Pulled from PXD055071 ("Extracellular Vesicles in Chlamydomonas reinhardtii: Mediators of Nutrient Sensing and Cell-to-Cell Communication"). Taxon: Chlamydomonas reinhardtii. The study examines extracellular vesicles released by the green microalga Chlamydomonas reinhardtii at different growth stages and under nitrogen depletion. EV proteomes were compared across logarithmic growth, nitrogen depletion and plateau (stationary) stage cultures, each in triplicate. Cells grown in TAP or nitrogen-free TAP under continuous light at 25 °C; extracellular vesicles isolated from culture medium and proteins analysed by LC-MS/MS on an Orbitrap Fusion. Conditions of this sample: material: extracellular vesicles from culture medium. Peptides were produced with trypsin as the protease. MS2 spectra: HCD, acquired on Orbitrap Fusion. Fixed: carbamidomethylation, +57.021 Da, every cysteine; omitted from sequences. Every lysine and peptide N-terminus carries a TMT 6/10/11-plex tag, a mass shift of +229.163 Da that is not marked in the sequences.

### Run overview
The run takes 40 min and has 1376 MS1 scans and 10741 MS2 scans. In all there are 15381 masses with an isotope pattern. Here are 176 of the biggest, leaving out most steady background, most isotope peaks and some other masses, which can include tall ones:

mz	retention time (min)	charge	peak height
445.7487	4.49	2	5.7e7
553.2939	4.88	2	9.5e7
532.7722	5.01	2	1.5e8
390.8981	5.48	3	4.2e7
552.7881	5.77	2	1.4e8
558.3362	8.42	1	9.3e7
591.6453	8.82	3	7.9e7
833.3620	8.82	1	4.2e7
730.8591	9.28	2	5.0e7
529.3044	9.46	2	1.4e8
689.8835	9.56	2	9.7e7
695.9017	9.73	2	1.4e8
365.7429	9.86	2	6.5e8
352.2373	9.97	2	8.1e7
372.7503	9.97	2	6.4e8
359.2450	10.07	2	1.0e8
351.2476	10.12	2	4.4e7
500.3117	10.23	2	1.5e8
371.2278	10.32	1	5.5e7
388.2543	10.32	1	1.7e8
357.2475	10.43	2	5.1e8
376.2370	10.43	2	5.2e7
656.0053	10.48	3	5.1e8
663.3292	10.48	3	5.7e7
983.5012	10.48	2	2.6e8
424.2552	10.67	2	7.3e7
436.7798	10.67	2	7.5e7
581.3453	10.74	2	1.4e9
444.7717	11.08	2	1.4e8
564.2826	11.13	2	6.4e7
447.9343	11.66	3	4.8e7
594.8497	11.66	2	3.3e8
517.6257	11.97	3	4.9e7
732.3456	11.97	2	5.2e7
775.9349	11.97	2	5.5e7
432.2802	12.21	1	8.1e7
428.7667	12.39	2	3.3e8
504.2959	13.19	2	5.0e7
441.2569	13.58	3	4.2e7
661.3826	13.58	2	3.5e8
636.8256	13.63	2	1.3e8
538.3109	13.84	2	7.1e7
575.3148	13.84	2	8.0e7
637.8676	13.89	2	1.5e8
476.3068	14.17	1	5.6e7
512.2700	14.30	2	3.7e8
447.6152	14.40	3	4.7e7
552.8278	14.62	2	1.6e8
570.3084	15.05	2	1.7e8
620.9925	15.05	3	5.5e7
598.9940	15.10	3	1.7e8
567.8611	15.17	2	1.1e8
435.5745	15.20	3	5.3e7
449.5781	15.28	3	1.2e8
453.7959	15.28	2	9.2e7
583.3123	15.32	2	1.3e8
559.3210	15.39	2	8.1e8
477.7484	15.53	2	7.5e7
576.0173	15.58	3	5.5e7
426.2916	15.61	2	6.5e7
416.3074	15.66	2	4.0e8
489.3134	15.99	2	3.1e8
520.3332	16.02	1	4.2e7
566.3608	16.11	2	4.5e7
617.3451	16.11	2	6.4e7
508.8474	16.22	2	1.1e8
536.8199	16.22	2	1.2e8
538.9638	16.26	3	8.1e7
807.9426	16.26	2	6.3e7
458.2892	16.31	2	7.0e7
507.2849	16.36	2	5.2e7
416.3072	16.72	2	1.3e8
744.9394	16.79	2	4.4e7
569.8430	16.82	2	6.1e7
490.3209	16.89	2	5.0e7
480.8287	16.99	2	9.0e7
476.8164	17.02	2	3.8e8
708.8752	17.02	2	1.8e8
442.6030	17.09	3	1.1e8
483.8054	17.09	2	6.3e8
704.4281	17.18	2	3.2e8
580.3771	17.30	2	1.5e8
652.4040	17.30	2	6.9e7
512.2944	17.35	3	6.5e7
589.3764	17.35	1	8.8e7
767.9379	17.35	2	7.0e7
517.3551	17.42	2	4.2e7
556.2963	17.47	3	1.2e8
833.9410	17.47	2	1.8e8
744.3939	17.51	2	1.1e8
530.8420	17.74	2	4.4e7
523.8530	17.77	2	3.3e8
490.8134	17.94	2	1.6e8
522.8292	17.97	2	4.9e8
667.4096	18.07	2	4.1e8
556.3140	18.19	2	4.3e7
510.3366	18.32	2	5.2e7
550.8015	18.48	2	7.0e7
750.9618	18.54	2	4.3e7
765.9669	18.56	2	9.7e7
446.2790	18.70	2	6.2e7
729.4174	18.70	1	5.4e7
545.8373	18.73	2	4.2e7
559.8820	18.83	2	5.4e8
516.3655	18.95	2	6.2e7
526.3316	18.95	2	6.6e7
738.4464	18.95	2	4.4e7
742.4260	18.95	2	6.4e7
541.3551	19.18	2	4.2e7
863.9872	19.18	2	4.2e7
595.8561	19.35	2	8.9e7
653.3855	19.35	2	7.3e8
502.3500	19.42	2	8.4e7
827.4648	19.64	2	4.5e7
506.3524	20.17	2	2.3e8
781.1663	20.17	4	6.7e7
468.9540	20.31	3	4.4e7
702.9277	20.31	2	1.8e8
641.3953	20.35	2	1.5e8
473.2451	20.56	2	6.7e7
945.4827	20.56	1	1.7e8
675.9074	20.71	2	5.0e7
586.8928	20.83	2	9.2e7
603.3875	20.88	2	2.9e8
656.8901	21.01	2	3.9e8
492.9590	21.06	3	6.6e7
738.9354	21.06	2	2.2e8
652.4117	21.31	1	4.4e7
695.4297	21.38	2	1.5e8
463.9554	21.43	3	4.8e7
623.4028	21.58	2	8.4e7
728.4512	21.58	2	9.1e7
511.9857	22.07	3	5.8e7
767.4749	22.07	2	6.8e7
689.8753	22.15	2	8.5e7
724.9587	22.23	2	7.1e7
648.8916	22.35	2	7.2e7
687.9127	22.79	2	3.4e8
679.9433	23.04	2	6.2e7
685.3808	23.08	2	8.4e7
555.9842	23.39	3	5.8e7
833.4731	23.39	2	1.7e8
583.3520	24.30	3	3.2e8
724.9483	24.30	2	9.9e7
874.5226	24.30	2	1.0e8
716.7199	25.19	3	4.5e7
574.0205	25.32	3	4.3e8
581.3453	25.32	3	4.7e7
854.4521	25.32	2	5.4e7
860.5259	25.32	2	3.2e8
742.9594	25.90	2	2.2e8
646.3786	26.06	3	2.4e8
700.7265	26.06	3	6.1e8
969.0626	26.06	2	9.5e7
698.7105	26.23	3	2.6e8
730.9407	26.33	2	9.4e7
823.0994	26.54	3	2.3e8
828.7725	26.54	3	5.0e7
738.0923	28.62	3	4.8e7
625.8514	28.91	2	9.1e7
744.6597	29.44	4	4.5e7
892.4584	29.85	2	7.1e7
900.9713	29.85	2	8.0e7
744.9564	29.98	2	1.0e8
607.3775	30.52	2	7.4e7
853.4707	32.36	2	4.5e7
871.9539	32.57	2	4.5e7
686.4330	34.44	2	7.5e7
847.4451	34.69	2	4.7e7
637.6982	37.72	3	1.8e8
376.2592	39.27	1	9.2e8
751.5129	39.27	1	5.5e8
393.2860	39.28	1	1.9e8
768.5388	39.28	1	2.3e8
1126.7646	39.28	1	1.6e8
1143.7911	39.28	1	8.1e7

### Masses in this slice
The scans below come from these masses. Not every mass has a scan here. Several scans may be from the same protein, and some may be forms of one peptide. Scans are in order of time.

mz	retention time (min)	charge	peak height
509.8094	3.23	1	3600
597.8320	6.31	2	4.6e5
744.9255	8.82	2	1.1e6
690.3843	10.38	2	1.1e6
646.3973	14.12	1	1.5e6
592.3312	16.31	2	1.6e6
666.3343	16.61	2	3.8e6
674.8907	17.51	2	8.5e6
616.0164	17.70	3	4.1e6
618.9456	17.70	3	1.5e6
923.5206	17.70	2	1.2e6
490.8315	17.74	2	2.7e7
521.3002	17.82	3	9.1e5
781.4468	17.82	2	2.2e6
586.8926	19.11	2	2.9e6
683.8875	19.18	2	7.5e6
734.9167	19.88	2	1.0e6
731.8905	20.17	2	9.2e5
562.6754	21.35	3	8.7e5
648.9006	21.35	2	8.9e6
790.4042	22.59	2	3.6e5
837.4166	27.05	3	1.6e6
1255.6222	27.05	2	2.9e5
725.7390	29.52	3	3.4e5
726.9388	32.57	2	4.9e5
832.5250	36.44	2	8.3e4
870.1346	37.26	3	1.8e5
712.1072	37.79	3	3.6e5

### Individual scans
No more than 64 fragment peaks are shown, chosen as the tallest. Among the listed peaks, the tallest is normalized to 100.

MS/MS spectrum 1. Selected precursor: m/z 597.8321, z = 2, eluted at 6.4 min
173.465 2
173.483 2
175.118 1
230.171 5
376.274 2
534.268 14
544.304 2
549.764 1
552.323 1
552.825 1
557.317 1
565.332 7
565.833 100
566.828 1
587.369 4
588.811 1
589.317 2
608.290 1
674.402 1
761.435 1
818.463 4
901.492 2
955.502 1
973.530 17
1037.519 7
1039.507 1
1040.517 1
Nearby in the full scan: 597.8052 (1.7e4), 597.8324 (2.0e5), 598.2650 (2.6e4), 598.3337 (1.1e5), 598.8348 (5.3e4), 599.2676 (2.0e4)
Best candidate: M[+15.9949]GSSPNK (0.90)
From: Uncharacterized protein (CHLRE_12g488450v5, A8ILD5)
Annotation: {"cleaved tag": 230.171, "y1": 376.274, "parent-CH4SO++": 565.833, "y3": 587.369, "parent-NH3++": 589.317, "b4": 608.290, "y4": 674.402, "y5": 761.435, "y6": 818.463}

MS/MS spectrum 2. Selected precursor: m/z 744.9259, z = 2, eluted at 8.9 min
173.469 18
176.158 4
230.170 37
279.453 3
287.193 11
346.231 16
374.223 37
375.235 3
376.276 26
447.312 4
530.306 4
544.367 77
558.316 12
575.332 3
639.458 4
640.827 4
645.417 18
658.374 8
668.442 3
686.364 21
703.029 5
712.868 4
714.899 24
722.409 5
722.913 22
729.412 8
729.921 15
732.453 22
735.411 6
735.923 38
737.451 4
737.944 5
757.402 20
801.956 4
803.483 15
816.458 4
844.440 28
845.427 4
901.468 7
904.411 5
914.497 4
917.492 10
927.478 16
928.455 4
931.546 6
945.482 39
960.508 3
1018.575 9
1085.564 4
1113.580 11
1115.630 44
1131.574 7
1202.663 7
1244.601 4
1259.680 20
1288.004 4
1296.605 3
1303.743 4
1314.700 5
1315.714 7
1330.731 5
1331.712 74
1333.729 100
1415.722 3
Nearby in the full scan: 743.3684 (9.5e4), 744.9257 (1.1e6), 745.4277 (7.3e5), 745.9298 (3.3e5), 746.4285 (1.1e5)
Best candidate: GSPSQASTPAK (0.99)
From: Nuclear gene (Q39605)
Annotation: {"cleaved tag": 230.170, "b1": 287.193, "a2": 346.231, "b2": 374.223, "y1": 376.276, "y2": 447.312, "y3": 544.367, "b4": 558.316, "y4": 645.417, "a5": 658.374, "b5": 686.364, "a6": 729.412, "y5": 732.453, "parent-H2O++": 735.923, "b6": 757.402, "y6": 803.483, "b7": 844.440, "a8": 917.492, "b8-H2O": 927.478, "b8-NH3": 928.455, "y7": 931.546, "b8": 945.482, "y8": 1018.575, "b10": 1113.580, "y9": 1115.630, "y10": 1202.663}

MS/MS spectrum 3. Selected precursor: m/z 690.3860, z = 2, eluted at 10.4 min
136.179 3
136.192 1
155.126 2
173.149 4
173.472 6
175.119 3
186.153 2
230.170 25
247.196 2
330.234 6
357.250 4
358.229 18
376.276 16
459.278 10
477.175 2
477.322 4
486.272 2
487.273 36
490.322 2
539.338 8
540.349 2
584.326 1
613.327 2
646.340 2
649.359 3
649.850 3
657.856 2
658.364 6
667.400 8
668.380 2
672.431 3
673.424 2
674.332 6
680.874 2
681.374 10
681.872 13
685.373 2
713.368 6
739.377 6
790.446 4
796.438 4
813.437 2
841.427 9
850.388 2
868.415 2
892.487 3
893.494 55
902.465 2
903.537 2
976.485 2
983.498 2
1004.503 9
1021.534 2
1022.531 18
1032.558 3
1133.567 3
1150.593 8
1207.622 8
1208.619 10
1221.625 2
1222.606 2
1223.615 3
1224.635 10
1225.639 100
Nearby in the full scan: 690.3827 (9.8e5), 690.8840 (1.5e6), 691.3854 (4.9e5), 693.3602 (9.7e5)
Best candidate: QEPEQYK (0.99)
From: PKD/REJ-like domain-containing protein (CHLRE_14g625600v5, A0A2K3CYA4)
Annotation: {"cleaved tag": 230.170, "a1": 330.234, "b1": 358.229, "y1": 376.276, "a2": 459.278, "b2": 487.273, "y2": 539.338, "b3": 584.326, "y3": 667.400, "parent-H2O++": 681.374, "parent-NH3++": 681.872, "a4": 685.373, "b4": 713.368, "y4": 796.438, "a5": 813.437, "b5": 841.427, "y5": 893.494, "y6": 1022.531}

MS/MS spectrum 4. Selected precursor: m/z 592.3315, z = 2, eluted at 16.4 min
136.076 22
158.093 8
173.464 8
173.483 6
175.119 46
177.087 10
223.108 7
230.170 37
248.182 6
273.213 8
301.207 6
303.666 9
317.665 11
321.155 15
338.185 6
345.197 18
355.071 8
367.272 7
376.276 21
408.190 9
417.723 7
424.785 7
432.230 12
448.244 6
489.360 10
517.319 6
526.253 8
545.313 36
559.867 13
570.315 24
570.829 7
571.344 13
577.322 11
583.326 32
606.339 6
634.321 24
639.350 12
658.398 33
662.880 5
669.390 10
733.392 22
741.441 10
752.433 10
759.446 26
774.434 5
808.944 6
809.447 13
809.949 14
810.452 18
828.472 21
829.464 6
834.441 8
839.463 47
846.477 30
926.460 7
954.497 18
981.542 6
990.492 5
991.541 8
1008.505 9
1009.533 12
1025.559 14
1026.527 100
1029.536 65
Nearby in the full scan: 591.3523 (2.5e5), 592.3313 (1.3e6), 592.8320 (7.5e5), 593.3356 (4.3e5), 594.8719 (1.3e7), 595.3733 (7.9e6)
Best candidate: DSIITSYR (0.99)
From: Pyruvate dehydrogenase E1 component subunit alpha (CHLRE_07g337650v5, A0A2K3DKC3)
Annotation: {"immonium Y": 136.076, "y1-NH3": 158.093, "y1": 175.119, "cleaved tag": 230.170, "y2-NH3": 321.155, "y2": 338.185, "b1": 345.197, "y3-NH3": 408.190, "b2": 432.230, "a3": 517.319, "b3": 545.313, "parent-H2O++": 583.326, "y5": 639.350, "b4": 658.398, "b5-H2O": 741.441, "y6": 752.433, "b5": 759.446, "b6-H2O": 828.472, "y7": 839.463, "b6": 846.477, "a7": 981.542, "b7": 1009.533}

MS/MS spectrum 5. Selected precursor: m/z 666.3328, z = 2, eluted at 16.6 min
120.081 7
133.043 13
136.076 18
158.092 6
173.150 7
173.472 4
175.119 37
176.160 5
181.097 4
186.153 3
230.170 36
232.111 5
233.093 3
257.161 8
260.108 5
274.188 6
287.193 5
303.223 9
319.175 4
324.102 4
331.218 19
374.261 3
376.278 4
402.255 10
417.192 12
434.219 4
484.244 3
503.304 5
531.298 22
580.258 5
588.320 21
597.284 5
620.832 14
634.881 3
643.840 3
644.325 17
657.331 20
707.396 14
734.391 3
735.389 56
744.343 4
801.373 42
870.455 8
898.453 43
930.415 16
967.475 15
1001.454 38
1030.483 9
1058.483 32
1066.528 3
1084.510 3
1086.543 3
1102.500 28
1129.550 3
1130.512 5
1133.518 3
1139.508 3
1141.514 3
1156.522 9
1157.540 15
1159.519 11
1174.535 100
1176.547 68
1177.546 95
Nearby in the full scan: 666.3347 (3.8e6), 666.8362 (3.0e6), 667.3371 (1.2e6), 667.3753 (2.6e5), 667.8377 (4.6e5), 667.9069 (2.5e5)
Best candidate: TAEGFYCVR (0.99)
From: isocitrate lyase (CHLRE_06g282800v5, A8J244)
Annotation: {"immonium F": 120.081, "immonium C(cam)": 133.043, "immonium Y": 136.076, "y1-NH3": 158.092, "y1": 175.119, "cleaved tag": 230.170, "internal CV-CO": 232.111, "y2-NH3": 257.161, "internal CV": 260.108, "y2": 274.188, "a1": 303.223, "internal YC": 324.102, "b1": 331.218, "a2": 374.261, "b2": 402.255, "y3-NH3": 417.192, "y3": 434.219, "a3": 503.304, "b3": 531.298, "y4-NH3": 580.258, "b4": 588.320, "y4": 597.284, "parent-H2O++": 657.331, "a5": 707.396, "b5": 735.389, "y6": 801.373, "a6": 870.455, "b6": 898.453, "y7": 930.415, "y8": 1001.454, "a7": 1030.483, "b7": 1058.483}

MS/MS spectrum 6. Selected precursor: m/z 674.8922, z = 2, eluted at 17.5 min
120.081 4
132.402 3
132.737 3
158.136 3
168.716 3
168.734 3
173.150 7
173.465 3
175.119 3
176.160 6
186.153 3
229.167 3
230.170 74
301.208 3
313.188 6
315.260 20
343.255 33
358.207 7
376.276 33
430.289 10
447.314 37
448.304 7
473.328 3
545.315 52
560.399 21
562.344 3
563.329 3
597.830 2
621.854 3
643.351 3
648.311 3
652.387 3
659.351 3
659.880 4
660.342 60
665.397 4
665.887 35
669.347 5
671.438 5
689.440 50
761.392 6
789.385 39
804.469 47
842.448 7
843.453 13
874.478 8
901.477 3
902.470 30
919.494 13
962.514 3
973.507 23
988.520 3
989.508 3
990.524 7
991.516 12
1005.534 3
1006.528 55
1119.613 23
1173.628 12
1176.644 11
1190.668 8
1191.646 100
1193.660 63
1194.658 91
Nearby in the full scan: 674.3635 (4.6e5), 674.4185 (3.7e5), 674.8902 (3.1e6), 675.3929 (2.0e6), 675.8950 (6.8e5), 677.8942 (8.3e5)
Best candidate: LSDDEIAK (0.99)
From: isocitrate lyase (CHLRE_06g282800v5, A8J244)
Annotation: {"cleaved tag": 230.170, "a1": 315.260, "b1": 343.255, "y1": 376.276, "b2": 430.289, "y2": 447.314, "b3": 545.315, "y3": 560.399, "b4": 660.342, "parent-H2O++": 665.887, "y4-H2O": 671.438, "y4": 689.440, "a5": 761.392, "b5": 789.385, "y5": 804.469, "a6": 874.478, "y6-H2O": 901.477, "b6": 902.470, "y6": 919.494, "b7": 973.507, "y7-H2O": 988.520, "y7-NH3": 989.508, "y7": 1006.528}

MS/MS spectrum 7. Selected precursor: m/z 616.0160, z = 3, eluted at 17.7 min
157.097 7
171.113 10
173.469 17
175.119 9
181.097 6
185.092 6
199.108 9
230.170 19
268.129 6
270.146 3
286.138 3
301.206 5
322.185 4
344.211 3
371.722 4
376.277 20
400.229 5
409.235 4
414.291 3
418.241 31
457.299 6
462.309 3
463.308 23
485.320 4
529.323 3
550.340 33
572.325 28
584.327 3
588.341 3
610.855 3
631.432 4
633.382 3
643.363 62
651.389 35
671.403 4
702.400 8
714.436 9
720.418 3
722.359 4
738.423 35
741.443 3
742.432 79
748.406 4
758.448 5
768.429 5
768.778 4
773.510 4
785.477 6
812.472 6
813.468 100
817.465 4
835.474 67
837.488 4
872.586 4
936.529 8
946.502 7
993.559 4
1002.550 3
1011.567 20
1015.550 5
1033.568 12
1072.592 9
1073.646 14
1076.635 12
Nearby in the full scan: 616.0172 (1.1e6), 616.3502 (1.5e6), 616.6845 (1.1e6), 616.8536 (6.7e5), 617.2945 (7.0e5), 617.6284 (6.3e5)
Best candidate: NLDAVAPTPSTSSK (0.99)
From: Nuclear gene (Q39605)
Annotation: {"internal PS-CO": 157.097, "internal AV": 171.113, "internal PT-H2O": 181.097, "internal PS": 185.092, "internal PT": 199.108, "cleaved tag": 230.170, "internal APT": 270.146, "internal DAV": 286.138, "b1": 344.211, "y1": 376.277, "y6-H2O++": 409.235, "y6++": 418.241, "b2": 457.299, "y2": 463.308, "y3": 550.340, "b3": 572.325, "y4-H2O": 633.382, "b4": 643.363, "y4": 651.389, "a5": 714.436, "y5-H2O": 720.418, "y5": 738.423, "b5": 742.432, "a6": 785.477, "b6": 813.468, "y6-H2O": 817.465, "y6": 835.474, "y7": 936.529, "b8-H2O": 993.559, "b8": 1011.567, "y8": 1033.568}

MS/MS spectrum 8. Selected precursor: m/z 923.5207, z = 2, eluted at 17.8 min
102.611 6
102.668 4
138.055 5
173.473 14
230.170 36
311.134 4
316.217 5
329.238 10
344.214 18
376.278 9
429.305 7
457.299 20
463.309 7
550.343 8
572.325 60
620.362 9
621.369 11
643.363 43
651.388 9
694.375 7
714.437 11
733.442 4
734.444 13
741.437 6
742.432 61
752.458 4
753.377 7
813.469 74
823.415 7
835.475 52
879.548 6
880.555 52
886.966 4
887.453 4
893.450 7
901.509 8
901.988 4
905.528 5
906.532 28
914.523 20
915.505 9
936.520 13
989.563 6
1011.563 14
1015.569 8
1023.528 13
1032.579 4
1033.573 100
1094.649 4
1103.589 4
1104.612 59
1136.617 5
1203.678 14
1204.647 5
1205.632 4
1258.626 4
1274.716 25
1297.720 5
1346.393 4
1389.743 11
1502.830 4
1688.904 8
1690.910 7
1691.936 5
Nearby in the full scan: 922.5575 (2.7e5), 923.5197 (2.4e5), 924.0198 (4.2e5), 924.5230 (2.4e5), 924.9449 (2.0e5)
Same neutral mass as scan 7, at another charge and at about the same time. Recurring here: that scan's b8, y1, y2, y3, y4, y6, y7 and y8.
Best candidate: NLDAVAPTPSTSSK (0.99)
From: Nuclear gene (Q39605)
Annotation: {"cleaved tag": 230.170, "a1": 316.217, "b1": 344.214, "y1": 376.278, "a2": 429.305, "b2": 457.299, "y2": 463.309, "y3": 550.343, "b3": 572.325, "b4": 643.363, "y4": 651.388, "a5": 714.437, "b5": 742.432, "b6": 813.469, "y6": 835.475, "parent-H2O++": 914.523, "y7": 936.520, "b8": 1011.563, "y8-H2O": 1015.569, "y8": 1033.573, "y9": 1104.612, "y10": 1203.678, "y11": 1274.716, "y12": 1389.743, "y13": 1502.830}

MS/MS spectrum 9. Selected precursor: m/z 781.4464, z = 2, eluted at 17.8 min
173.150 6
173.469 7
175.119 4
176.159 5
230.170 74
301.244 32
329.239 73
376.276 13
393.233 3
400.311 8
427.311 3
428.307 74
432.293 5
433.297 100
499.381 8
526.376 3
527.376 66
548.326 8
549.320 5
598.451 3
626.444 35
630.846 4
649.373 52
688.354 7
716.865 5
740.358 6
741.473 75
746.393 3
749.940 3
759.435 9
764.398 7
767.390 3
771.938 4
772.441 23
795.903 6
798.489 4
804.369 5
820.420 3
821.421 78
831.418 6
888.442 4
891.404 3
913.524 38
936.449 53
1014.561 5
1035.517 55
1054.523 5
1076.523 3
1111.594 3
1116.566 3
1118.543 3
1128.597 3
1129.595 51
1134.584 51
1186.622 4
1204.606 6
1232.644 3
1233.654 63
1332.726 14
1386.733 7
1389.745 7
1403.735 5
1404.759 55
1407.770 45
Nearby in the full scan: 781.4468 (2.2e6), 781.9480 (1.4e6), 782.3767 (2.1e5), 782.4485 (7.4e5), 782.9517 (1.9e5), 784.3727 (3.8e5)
Best candidate: VVVVDGDTDGK (0.99)
From: Uncharacterized protein (CHLRE_02g081250v5, A0A2K3E0L8)
Annotation: {"cleaved tag": 230.170, "a1": 301.244, "b1": 329.239, "y1": 376.276, "a2": 400.311, "b2": 428.307, "y2": 433.297, "a3": 499.381, "b3": 527.376, "y3": 548.326, "a4": 598.451, "b4": 626.444, "y4": 649.373, "b5": 741.473, "y5-H2O": 746.393, "y5": 764.398, "parent-H2O++": 772.441, "b6": 798.489, "y6": 821.421, "b7": 913.524, "y7": 936.449, "b8": 1014.561, "y8": 1035.517, "b9-H2O": 1111.594, "y9-H2O": 1116.566, "b9": 1129.595, "y9": 1134.584, "b10": 1186.622, "y10": 1233.654}

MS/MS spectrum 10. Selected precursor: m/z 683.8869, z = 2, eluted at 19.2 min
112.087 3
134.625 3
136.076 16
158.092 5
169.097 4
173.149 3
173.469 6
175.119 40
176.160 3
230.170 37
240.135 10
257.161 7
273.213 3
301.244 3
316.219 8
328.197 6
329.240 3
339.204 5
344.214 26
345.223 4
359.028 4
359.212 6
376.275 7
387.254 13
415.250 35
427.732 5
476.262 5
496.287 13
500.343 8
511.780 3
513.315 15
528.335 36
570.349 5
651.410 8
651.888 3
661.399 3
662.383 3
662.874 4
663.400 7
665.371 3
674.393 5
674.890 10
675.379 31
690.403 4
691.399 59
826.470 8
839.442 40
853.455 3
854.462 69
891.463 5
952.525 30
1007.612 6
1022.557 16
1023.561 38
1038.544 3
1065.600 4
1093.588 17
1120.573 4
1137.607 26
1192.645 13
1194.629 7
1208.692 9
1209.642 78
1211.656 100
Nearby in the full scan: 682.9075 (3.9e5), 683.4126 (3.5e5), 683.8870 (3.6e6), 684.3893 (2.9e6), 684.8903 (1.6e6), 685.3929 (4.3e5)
Best candidate: NAIYYPAAVR (0.99)
From: Nuclear gene (Q39605)
Annotation: {"immonium R-NH3": 112.087, "immonium Y": 136.076, "y1-NH3": 158.092, "internal PA": 169.097, "y1": 175.119, "cleaved tag": 230.170, "internal PAA": 240.135, "y5++": 257.161, "a1": 316.219, "y3-NH3": 328.197, "internal PAAV": 339.204, "b1": 344.214, "y3": 345.223, "a2": 387.254, "b2": 415.250, "y5-NH3": 496.287, "a3": 500.343, "y5": 513.315, "b3": 528.335, "a4": 663.400, "parent-NH3++": 675.379, "b4": 691.399, "a5": 826.470, "y7": 839.442, "b5": 854.462, "y8": 952.525, "b7": 1022.557, "y9": 1023.561, "a8": 1065.600, "b8": 1093.588}

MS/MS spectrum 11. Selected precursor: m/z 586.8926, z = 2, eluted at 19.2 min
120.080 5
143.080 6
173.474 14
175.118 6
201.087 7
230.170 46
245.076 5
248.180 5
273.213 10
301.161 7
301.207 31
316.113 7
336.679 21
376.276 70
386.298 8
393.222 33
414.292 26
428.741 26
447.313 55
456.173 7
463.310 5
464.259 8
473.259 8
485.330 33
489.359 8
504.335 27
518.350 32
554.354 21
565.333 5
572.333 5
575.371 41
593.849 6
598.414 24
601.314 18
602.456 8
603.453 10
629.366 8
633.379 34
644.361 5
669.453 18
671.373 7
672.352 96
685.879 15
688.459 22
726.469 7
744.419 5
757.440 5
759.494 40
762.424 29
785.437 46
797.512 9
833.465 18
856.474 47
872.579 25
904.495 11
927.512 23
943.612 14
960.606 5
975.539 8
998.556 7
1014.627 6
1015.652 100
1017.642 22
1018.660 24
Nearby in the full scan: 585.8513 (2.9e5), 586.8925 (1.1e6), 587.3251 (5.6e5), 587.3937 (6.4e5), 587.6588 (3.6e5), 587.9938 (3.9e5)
Best candidate: AIAIAGAK (0.95)
From: Peptidase S8/S53 domain-containing protein (CHLRE_09g406700v5, A0A2K3DFC3)
Annotation: {"cleaved tag": 230.170, "a1": 273.213, "b1": 301.207, "y1": 376.276, "a2": 386.298, "b2": 414.292, "y2": 447.313, "b3": 485.330, "y3": 504.335, "y4": 575.371, "b4": 598.414, "b5": 669.453, "y5": 688.459, "b6": 726.469, "y6": 759.494, "b7": 797.512, "y7": 872.579}

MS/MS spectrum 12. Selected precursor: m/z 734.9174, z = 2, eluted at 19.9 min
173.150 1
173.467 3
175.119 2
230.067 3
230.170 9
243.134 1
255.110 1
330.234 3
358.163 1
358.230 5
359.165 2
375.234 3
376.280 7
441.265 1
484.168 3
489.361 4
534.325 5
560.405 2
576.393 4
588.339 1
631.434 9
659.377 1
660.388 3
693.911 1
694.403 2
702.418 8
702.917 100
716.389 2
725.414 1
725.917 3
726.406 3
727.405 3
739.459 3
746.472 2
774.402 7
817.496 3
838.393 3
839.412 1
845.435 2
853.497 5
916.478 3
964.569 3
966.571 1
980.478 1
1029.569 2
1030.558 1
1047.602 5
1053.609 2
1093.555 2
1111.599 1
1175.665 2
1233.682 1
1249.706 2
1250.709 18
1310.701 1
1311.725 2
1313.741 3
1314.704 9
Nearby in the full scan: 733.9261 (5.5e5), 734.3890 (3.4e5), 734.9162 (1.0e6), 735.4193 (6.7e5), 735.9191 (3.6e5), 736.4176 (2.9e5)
Best candidate: QM[+15.9949]FADAALK (0.99)
From: PKD/REJ-like domain-containing protein (CHLRE_14g625600v5, A0A2K3CYA4)
Annotation: {"cleaved tag": 230.170, "a1": 330.234, "b1": 358.230, "y1": 376.280, "b2-CH4SO": 441.265, "y2": 489.361, "y3": 560.405, "b3-CH4SO": 588.339, "y4": 631.434, "b4-CH4SO": 659.377, "parent-CH4SO++": 702.917, "parent-H2O++": 725.917, "parent-NH3++": 726.406, "y5": 746.472, "b5-CH4SO": 774.402, "y6": 817.496, "b5": 838.393, "b6-CH4SO": 845.435, "b7-CH4SO": 916.478, "y7": 964.569, "b7": 980.478, "y8-CH4SO": 1047.602, "b8": 1093.555, "y8": 1111.599}

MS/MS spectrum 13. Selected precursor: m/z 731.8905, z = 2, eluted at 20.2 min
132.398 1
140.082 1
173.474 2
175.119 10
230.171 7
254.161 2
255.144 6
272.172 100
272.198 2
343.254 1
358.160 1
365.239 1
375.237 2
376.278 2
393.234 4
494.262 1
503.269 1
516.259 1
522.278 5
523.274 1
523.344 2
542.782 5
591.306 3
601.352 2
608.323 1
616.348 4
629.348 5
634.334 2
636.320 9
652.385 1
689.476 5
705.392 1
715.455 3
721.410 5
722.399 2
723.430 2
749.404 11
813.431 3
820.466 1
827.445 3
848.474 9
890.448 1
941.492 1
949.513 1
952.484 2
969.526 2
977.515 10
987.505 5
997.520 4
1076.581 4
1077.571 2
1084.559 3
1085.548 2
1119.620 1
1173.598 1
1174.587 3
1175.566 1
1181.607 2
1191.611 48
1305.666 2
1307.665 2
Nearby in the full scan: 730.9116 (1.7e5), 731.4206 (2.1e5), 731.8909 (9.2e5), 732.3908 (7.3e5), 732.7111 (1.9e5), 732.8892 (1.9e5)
Best candidate: YENIVEVDPR (0.99)
From: DNA topoisomerase I (CHLRE_03g178600v5, A0A2K3DXL6)
Annotation: {"y1": 175.119, "cleaved tag": 230.171, "y2-H2O": 254.161, "y2-NH3": 255.144, "y2": 272.172, "a1": 365.239, "b1": 393.234, "b2": 522.278, "a3": 608.323, "b3": 636.320, "a4": 721.410, "b4": 749.404, "b5": 848.474, "b6": 977.515, "b7": 1076.581, "b8-H2O": 1173.598, "b8-NH3": 1174.587, "b8": 1191.611}

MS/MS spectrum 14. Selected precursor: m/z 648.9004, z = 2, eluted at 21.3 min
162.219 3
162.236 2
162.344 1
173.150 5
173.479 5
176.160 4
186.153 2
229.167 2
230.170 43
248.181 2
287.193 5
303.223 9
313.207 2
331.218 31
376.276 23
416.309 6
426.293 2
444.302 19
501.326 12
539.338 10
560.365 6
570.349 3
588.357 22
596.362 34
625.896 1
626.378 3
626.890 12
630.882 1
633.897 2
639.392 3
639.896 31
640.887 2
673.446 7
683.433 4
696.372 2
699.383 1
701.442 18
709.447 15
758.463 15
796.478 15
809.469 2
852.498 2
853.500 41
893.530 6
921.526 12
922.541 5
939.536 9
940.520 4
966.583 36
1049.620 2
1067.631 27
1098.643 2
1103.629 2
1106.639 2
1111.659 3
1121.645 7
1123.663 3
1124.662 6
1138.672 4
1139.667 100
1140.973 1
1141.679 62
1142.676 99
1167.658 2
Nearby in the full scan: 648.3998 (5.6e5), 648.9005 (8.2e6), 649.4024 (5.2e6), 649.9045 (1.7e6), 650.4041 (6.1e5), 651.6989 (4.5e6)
Best candidate: TLGSLGYK (0.99)
From: isocitrate lyase (CHLRE_06g282800v5, A8J244)
Annotation: {"cleaved tag": 230.170, "a1": 303.223, "b1": 331.218, "y1": 376.276, "a2": 416.309, "b2-H2O": 426.293, "b2": 444.302, "b3": 501.326, "y2": 539.338, "a4": 560.365, "b4-H2O": 570.349, "b4": 588.357, "y3": 596.362, "parent-H2O++": 639.896, "a5": 673.446, "b5-H2O": 683.433, "b5": 701.442, "y4": 709.447, "b6": 758.463, "y5": 796.478, "y6": 853.500, "a7": 893.530, "b7": 921.526, "y7": 966.583}

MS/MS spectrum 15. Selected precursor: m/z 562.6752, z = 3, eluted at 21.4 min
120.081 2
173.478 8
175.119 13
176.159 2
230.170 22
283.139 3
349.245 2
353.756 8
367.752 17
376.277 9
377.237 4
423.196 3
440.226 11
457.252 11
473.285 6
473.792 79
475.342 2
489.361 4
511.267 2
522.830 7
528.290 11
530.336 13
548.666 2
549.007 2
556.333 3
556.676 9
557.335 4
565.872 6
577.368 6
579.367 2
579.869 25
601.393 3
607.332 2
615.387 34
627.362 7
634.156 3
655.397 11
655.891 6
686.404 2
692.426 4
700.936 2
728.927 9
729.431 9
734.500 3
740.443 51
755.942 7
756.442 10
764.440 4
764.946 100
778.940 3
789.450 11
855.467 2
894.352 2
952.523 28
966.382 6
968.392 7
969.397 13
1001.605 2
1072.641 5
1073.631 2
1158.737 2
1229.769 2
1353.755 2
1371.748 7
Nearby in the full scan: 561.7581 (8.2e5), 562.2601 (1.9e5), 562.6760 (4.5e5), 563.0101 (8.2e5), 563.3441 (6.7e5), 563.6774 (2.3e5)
Best candidate: FKPDLVAPGQR (0.99)
From: Peptidase S8/S53 domain-containing protein (CHLRE_09g406700v5, A0A2K3DFC3)
Annotation: {"immonium F": 120.081, "y1": 175.119, "cleaved tag": 230.170, "internal PGQ": 283.139, "a1": 349.245, "b2++": 367.752, "b1": 377.237, "y4-NH3": 440.226, "y4": 457.252, "b4++": 473.792, "y5-NH3": 511.267, "y5": 528.290, "b5++": 530.336, "parent-H2O+++": 556.676, "b6++": 579.869, "b7++": 615.387, "y6": 627.362, "y10++": 655.397, "b9++": 692.426, "b2": 734.500, "y7": 740.443, "y8": 855.467, "y9": 952.523, "b6": 1158.737, "b7": 1229.769}

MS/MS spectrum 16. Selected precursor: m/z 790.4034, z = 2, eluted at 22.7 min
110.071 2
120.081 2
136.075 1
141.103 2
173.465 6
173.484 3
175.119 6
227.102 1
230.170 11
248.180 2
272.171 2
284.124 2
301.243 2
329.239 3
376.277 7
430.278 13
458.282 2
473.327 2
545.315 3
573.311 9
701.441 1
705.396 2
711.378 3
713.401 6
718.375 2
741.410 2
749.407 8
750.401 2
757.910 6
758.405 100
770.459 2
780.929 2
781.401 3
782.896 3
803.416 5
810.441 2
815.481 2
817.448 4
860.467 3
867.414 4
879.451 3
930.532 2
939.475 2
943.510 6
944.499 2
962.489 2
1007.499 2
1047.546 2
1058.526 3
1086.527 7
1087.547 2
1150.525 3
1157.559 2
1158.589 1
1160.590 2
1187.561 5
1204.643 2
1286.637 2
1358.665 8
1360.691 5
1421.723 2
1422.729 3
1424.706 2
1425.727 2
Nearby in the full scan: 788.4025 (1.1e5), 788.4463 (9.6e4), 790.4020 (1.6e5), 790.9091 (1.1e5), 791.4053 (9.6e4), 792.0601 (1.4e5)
Best candidate: VEDM[+15.9949]FPADAIAR (0.99)
From: Aminotransferase class I/classII large domain-containing protein (CHLRE_10g451950v5, A8HZZ4)
Annotation: {"immonium F": 120.081, "y1": 175.119, "cleaved tag": 230.170, "a1": 301.243, "b1": 329.239, "y4": 430.278, "b2": 458.282, "a3": 545.315, "b3": 573.311, "y7": 713.401, "parent-CH4SO++": 758.405, "parent-H2O++": 781.401, "b5-CH4SO": 803.416, "y8": 860.467, "b5": 867.414, "y9": 1007.499, "y10-CH4SO": 1058.526, "b8-CH4SO": 1086.527, "b8": 1150.525}

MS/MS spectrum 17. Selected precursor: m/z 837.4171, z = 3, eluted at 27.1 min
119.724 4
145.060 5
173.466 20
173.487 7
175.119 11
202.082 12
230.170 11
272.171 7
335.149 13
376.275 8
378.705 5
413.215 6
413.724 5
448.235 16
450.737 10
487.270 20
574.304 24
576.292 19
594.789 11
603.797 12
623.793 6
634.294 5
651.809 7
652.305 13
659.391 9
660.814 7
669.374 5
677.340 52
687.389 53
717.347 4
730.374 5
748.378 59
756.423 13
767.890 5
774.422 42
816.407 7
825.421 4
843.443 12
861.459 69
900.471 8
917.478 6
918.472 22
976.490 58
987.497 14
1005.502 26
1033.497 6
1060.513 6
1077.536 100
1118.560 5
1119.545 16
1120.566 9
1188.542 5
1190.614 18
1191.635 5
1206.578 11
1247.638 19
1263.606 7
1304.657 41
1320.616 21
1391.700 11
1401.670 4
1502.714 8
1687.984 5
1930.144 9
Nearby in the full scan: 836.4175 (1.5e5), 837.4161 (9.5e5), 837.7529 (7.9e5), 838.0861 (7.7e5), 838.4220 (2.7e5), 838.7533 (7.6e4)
Best candidate: AADSLSSGSNSGGLTDLATQLCR (0.99)
From: PKD/REJ-like domain-containing protein (CHLRE_14g625600v5, A0A2K3CYA4)
Annotation: {"internal SG": 145.060, "y1": 175.119, "internal SN": 202.082, "cleaved tag": 230.170, "y2": 335.149, "y3": 448.235, "b3": 487.270, "b4": 574.304, "y4": 576.292, "a5": 659.391, "b5-H2O": 669.374, "y5": 677.340, "b5": 687.389, "y6-H2O": 730.374, "y6": 748.378, "b6": 774.422, "b7-H2O": 843.443, "b7": 861.459, "b8-H2O": 900.471, "b8": 918.472, "y8": 976.490, "b9-H2O": 987.497, "b9": 1005.502, "y9-NH3": 1060.513, "y9": 1077.536, "b10": 1119.545, "y10": 1190.614, "b11": 1206.578, "y11": 1247.638, "b12": 1263.606, "y12": 1304.657, "b13": 1320.616, "y13": 1391.700}

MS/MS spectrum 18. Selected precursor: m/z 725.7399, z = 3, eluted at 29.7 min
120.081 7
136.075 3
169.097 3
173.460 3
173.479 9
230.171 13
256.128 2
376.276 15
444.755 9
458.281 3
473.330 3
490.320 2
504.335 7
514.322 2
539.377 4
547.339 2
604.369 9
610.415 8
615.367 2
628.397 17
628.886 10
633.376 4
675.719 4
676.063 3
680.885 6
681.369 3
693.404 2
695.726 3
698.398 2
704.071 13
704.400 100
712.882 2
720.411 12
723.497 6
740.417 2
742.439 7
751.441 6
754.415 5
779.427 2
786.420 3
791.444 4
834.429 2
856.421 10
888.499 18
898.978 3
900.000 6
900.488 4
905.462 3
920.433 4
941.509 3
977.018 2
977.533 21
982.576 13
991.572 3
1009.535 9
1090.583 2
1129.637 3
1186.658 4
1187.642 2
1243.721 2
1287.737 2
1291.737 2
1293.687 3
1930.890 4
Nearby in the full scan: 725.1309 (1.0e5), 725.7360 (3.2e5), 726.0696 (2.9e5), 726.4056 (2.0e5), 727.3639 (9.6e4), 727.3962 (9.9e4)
Best candidate: PVLALGSDFGTPASEQK (0.70); else PVIALGSDFGTPASEQK (0.25)
Mass alone cannot separate the I and L versions.
From: Alpha-2-macroglobulin domain-containing protein (CHLRE_16g677205v5, A0A2K3CVV5)
Annotation, taking the likeliest candidate: {"immonium F": 120.081, "cleaved tag": 230.171, "internal GTP": 256.128, "y1": 376.276, "y6++": 444.755, "y2": 504.335, "b3": 539.377, "b4": 610.415, "y3-H2O": 615.367, "y3": 633.376, "y4": 720.411, "b5": 723.497, "y5": 791.444, "y6": 888.499, "b8": 982.576, "b9": 1129.637, "b10": 1186.658}

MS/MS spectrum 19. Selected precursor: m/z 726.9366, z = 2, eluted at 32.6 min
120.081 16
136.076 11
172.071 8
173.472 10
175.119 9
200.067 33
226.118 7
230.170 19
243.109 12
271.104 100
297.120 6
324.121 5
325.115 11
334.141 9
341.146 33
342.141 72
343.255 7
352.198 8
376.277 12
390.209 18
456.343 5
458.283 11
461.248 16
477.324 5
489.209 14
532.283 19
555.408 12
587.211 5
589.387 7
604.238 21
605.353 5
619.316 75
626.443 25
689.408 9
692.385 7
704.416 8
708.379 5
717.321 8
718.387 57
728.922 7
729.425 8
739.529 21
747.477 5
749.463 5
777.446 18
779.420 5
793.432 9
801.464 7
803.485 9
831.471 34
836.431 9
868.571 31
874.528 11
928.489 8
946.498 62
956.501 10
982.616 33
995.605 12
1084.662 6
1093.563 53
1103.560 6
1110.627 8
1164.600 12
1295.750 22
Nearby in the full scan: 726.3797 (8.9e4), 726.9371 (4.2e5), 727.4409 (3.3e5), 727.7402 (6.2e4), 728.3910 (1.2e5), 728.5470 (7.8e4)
Best candidate: LDFVVAPLPPR (0.80)
From: Peptidase S8/S53 domain-containing protein (CHLRE_09g406700v5, A0A2K3DFC3), if the peptide is right
Annotation: {"immonium F": 120.081, "y1": 175.119, "cleaved tag": 230.170, "b1": 343.255, "y3-NH3": 352.198, "b2": 458.283, "b3": 605.353, "b4": 704.416, "y7": 749.463, "b5": 803.485, "b6": 874.528, "y9": 995.605, "b8": 1084.662, "y10": 1110.627}

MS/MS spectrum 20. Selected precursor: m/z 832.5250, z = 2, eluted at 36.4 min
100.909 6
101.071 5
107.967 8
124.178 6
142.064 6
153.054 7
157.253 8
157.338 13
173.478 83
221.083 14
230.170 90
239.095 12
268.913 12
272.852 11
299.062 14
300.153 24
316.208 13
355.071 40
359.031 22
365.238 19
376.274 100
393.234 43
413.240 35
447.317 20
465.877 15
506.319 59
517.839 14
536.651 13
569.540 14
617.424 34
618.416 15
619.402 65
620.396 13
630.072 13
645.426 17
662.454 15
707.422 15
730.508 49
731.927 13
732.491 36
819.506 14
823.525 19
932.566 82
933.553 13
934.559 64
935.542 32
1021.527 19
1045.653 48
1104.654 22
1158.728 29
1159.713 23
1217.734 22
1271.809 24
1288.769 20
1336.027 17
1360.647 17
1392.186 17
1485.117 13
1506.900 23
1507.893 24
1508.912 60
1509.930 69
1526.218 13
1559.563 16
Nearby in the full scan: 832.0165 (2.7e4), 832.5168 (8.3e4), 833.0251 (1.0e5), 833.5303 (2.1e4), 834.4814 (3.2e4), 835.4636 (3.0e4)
Best candidate: YLLLSDLGLAK (0.99)
From: Protein kinase domain-containing protein (CHLRE_01g002550v5, A0A2K3E4T2)
Annotation: {"cleaved tag": 230.170, "a1": 365.238, "y1": 376.274, "b1": 393.234, "y2": 447.317, "b2": 506.319, "y4": 617.424, "b3": 619.402, "y5": 730.508, "b4": 732.491, "b5": 819.506, "parent-H2O++": 823.525, "y7": 932.566, "b6": 934.559, "y8": 1045.653, "b8": 1104.654, "y9": 1158.728, "b9": 1217.734, "y10": 1271.809, "b10": 1288.769}

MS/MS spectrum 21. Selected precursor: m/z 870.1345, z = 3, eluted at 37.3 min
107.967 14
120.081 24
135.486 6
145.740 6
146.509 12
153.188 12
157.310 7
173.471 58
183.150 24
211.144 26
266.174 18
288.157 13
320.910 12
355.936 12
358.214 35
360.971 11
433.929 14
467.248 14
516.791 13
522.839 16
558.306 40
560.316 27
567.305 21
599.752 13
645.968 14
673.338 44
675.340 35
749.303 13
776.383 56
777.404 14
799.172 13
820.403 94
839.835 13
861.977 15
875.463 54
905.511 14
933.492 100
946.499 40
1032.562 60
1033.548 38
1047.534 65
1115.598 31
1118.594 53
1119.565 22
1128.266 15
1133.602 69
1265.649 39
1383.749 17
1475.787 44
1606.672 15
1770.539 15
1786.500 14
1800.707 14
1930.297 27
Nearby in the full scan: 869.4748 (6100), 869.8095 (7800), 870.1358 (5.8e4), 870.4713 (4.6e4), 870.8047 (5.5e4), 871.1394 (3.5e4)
Best candidate: QEADFIVTPLFATAVTDASGVAR (0.99)
From: a variant or close relative of Alpha-2-macroglobulin domain-containing protein (CHLRE_16g677205v5, A0A2K3CVV5)
Annotation: {"immonium F": 120.081, "internal PL-CO": 183.150, "internal PL": 211.144, "internal PLF": 358.214, "b3": 558.306, "y6": 560.316, "b4": 673.338, "y7": 675.340, "y8": 776.383, "b5": 820.403, "y9": 875.463, "b6": 933.492, "y10": 946.499, "b7": 1032.562, "y11": 1047.534, "b8-H2O": 1115.598, "y12": 1118.594, "b8": 1133.602, "y13": 1265.649, "y15": 1475.787}

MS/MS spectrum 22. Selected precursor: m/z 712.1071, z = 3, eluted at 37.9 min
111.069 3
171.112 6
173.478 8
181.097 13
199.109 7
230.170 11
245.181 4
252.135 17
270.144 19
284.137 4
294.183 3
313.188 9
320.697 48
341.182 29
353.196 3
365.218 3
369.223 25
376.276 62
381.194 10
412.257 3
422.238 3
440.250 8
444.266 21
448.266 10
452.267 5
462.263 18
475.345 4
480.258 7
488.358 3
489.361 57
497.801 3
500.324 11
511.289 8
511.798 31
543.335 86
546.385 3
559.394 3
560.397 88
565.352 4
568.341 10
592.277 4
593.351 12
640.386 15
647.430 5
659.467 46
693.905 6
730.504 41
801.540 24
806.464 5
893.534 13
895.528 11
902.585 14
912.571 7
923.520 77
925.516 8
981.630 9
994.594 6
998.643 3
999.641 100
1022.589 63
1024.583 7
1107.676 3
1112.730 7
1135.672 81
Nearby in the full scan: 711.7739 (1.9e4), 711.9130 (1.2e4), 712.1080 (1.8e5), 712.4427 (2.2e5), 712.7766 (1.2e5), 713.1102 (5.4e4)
Best candidate: VDVPPWVLPTAAVALK (0.99)
From: Alpha-2-macroglobulin domain-containing protein (CHLRE_16g677205v5, A0A2K3CVV5)
Annotation: {"internal AV": 171.112, "internal PT-H2O": 181.097, "internal PT": 199.109, "cleaved tag": 230.170, "y2++": 245.181, "internal PTA-H2O": 252.135, "internal PTA": 270.144, "internal PW": 284.137, "internal VPP": 294.183, "internal AAVA": 313.188, "internal PTAA": 341.182, "y1": 376.276, "internal PPW": 381.194, "internal PTAAV": 440.250, "b2": 444.266, "internal VPPW": 480.258, "y2": 489.361, "y8++": 500.324, "internal PTAAVA": 511.289, "b3": 543.335, "y3": 560.397, "b4": 640.386, "y4": 659.467, "y5": 730.504, "y6": 801.540, "a6": 895.528, "y7": 902.585, "b6": 923.520, "y8-H2O": 981.630, "a7": 994.594, "y8": 999.641, "b7": 1022.589, "a8": 1107.676, "y9": 1112.730, "b8": 1135.672}

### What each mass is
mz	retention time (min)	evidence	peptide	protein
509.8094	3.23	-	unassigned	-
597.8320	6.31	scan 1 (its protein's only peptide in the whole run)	M[+15.9949]GSSPNK	Uncharacterized protein (A8ILD5) (rests on one peptide)
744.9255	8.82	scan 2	GSPSQASTPAK	Nuclear gene (Q39605)
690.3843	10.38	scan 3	QEPEQYK	PKD/REJ-like domain-containing protein (A0A2K3CYA4)
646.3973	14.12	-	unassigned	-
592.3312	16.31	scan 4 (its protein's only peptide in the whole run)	DSIITSYR	Pyruvate dehydrogenase E1 component subunit alpha (A0A2K3DKC3) (rests on one peptide)
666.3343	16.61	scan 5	TAEGFYCVR	isocitrate lyase (A8J244)
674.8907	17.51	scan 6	LSDDEIAK	isocitrate lyase (A8J244)
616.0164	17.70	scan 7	NLDAVAPTPSTSSK	Nuclear gene (Q39605)
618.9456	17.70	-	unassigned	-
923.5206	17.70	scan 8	NLDAVAPTPSTSSK	Nuclear gene (Q39605)
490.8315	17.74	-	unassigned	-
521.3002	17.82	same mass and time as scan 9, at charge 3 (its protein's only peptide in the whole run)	VVVVDGDTDGK	Uncharacterized protein (A0A2K3E0L8) (rests on one peptide)
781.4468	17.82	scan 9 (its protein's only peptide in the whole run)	VVVVDGDTDGK	Uncharacterized protein (A0A2K3E0L8) (rests on one peptide)
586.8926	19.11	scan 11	AIAIAGAK	Peptidase S8/S53 domain-containing protein (A0A2K3DFC3)
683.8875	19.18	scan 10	NAIYYPAAVR	Nuclear gene (Q39605)
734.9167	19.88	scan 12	QM[+15.9949]FADAALK	PKD/REJ-like domain-containing protein (A0A2K3CYA4)
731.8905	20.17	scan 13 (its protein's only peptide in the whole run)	YENIVEVDPR	DNA topoisomerase I (A0A2K3DXL6) (rests on one peptide)
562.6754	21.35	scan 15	FKPDLVAPGQR	Peptidase S8/S53 domain-containing protein (A0A2K3DFC3)
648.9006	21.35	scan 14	TLGSLGYK	isocitrate lyase (A8J244)
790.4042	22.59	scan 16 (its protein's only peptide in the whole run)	VEDM[+15.9949]FPADAIAR	Aminotransferase class I/classII large domain-containing protein (A8HZZ4) (rests on one peptide)
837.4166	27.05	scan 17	AADSLSSGSNSGGLTDLATQLCR	PKD/REJ-like domain-containing protein (A0A2K3CYA4)
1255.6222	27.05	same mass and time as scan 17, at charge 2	AADSLSSGSNSGGLTDLATQLCR	PKD/REJ-like domain-containing protein (A0A2K3CYA4)
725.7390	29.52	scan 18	PVLALGSDFGTPASEQK (I or L uncertain)	Alpha-2-macroglobulin domain-containing protein (A0A2K3CVV5)
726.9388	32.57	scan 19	LDFVVAPLPPR (uncertain)	Peptidase S8/S53 domain-containing protein (A0A2K3DFC3), if the peptide is right
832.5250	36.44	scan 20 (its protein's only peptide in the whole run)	YLLLSDLGLAK	Protein kinase domain-containing protein (A0A2K3E4T2) (rests on one peptide)
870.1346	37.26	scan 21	QEADFIVTPLFATAVTDASGVAR	a variant or close relative of Alpha-2-macroglobulin domain-containing protein (A0A2K3CVV5)
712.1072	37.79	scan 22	VDVPPWVLPTAAVALK	Alpha-2-macroglobulin domain-containing protein (A0A2K3CVV5)

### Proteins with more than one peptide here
- Scans 2, 7, 8 and 10: 3 peptides of Nuclear gene (Q39605). These scans cover residues 11-35 and 275-284 of its 432 residues.
- Scans 3, 12 and 17: 3 peptides of PKD/REJ-like domain-containing protein (CHLRE_14g625600v5, A0A2K3CYA4). These scans cover residues 1448-1479 and 1870-1876 of its 1876 residues.
- Scans 5, 6 and 14: 3 peptides of isocitrate lyase (CHLRE_06g282800v5, A8J244). These scans cover residues 241-249, 311-318 and 322-329 of its 417 residues.
- Scans 11 and 15: 2 peptides of Peptidase S8/S53 domain-containing protein (CHLRE_09g406700v5, A0A2K3DFC3). These scans cover residues 904-914 and 986-993 of its 1890 residues. Scan 19 may belong here too.
- Scans 18, 21 and 22: 3 peptides of Alpha-2-macroglobulin domain-containing protein (CHLRE_16g677205v5, A0A2K3CVV5) or of its close relatives.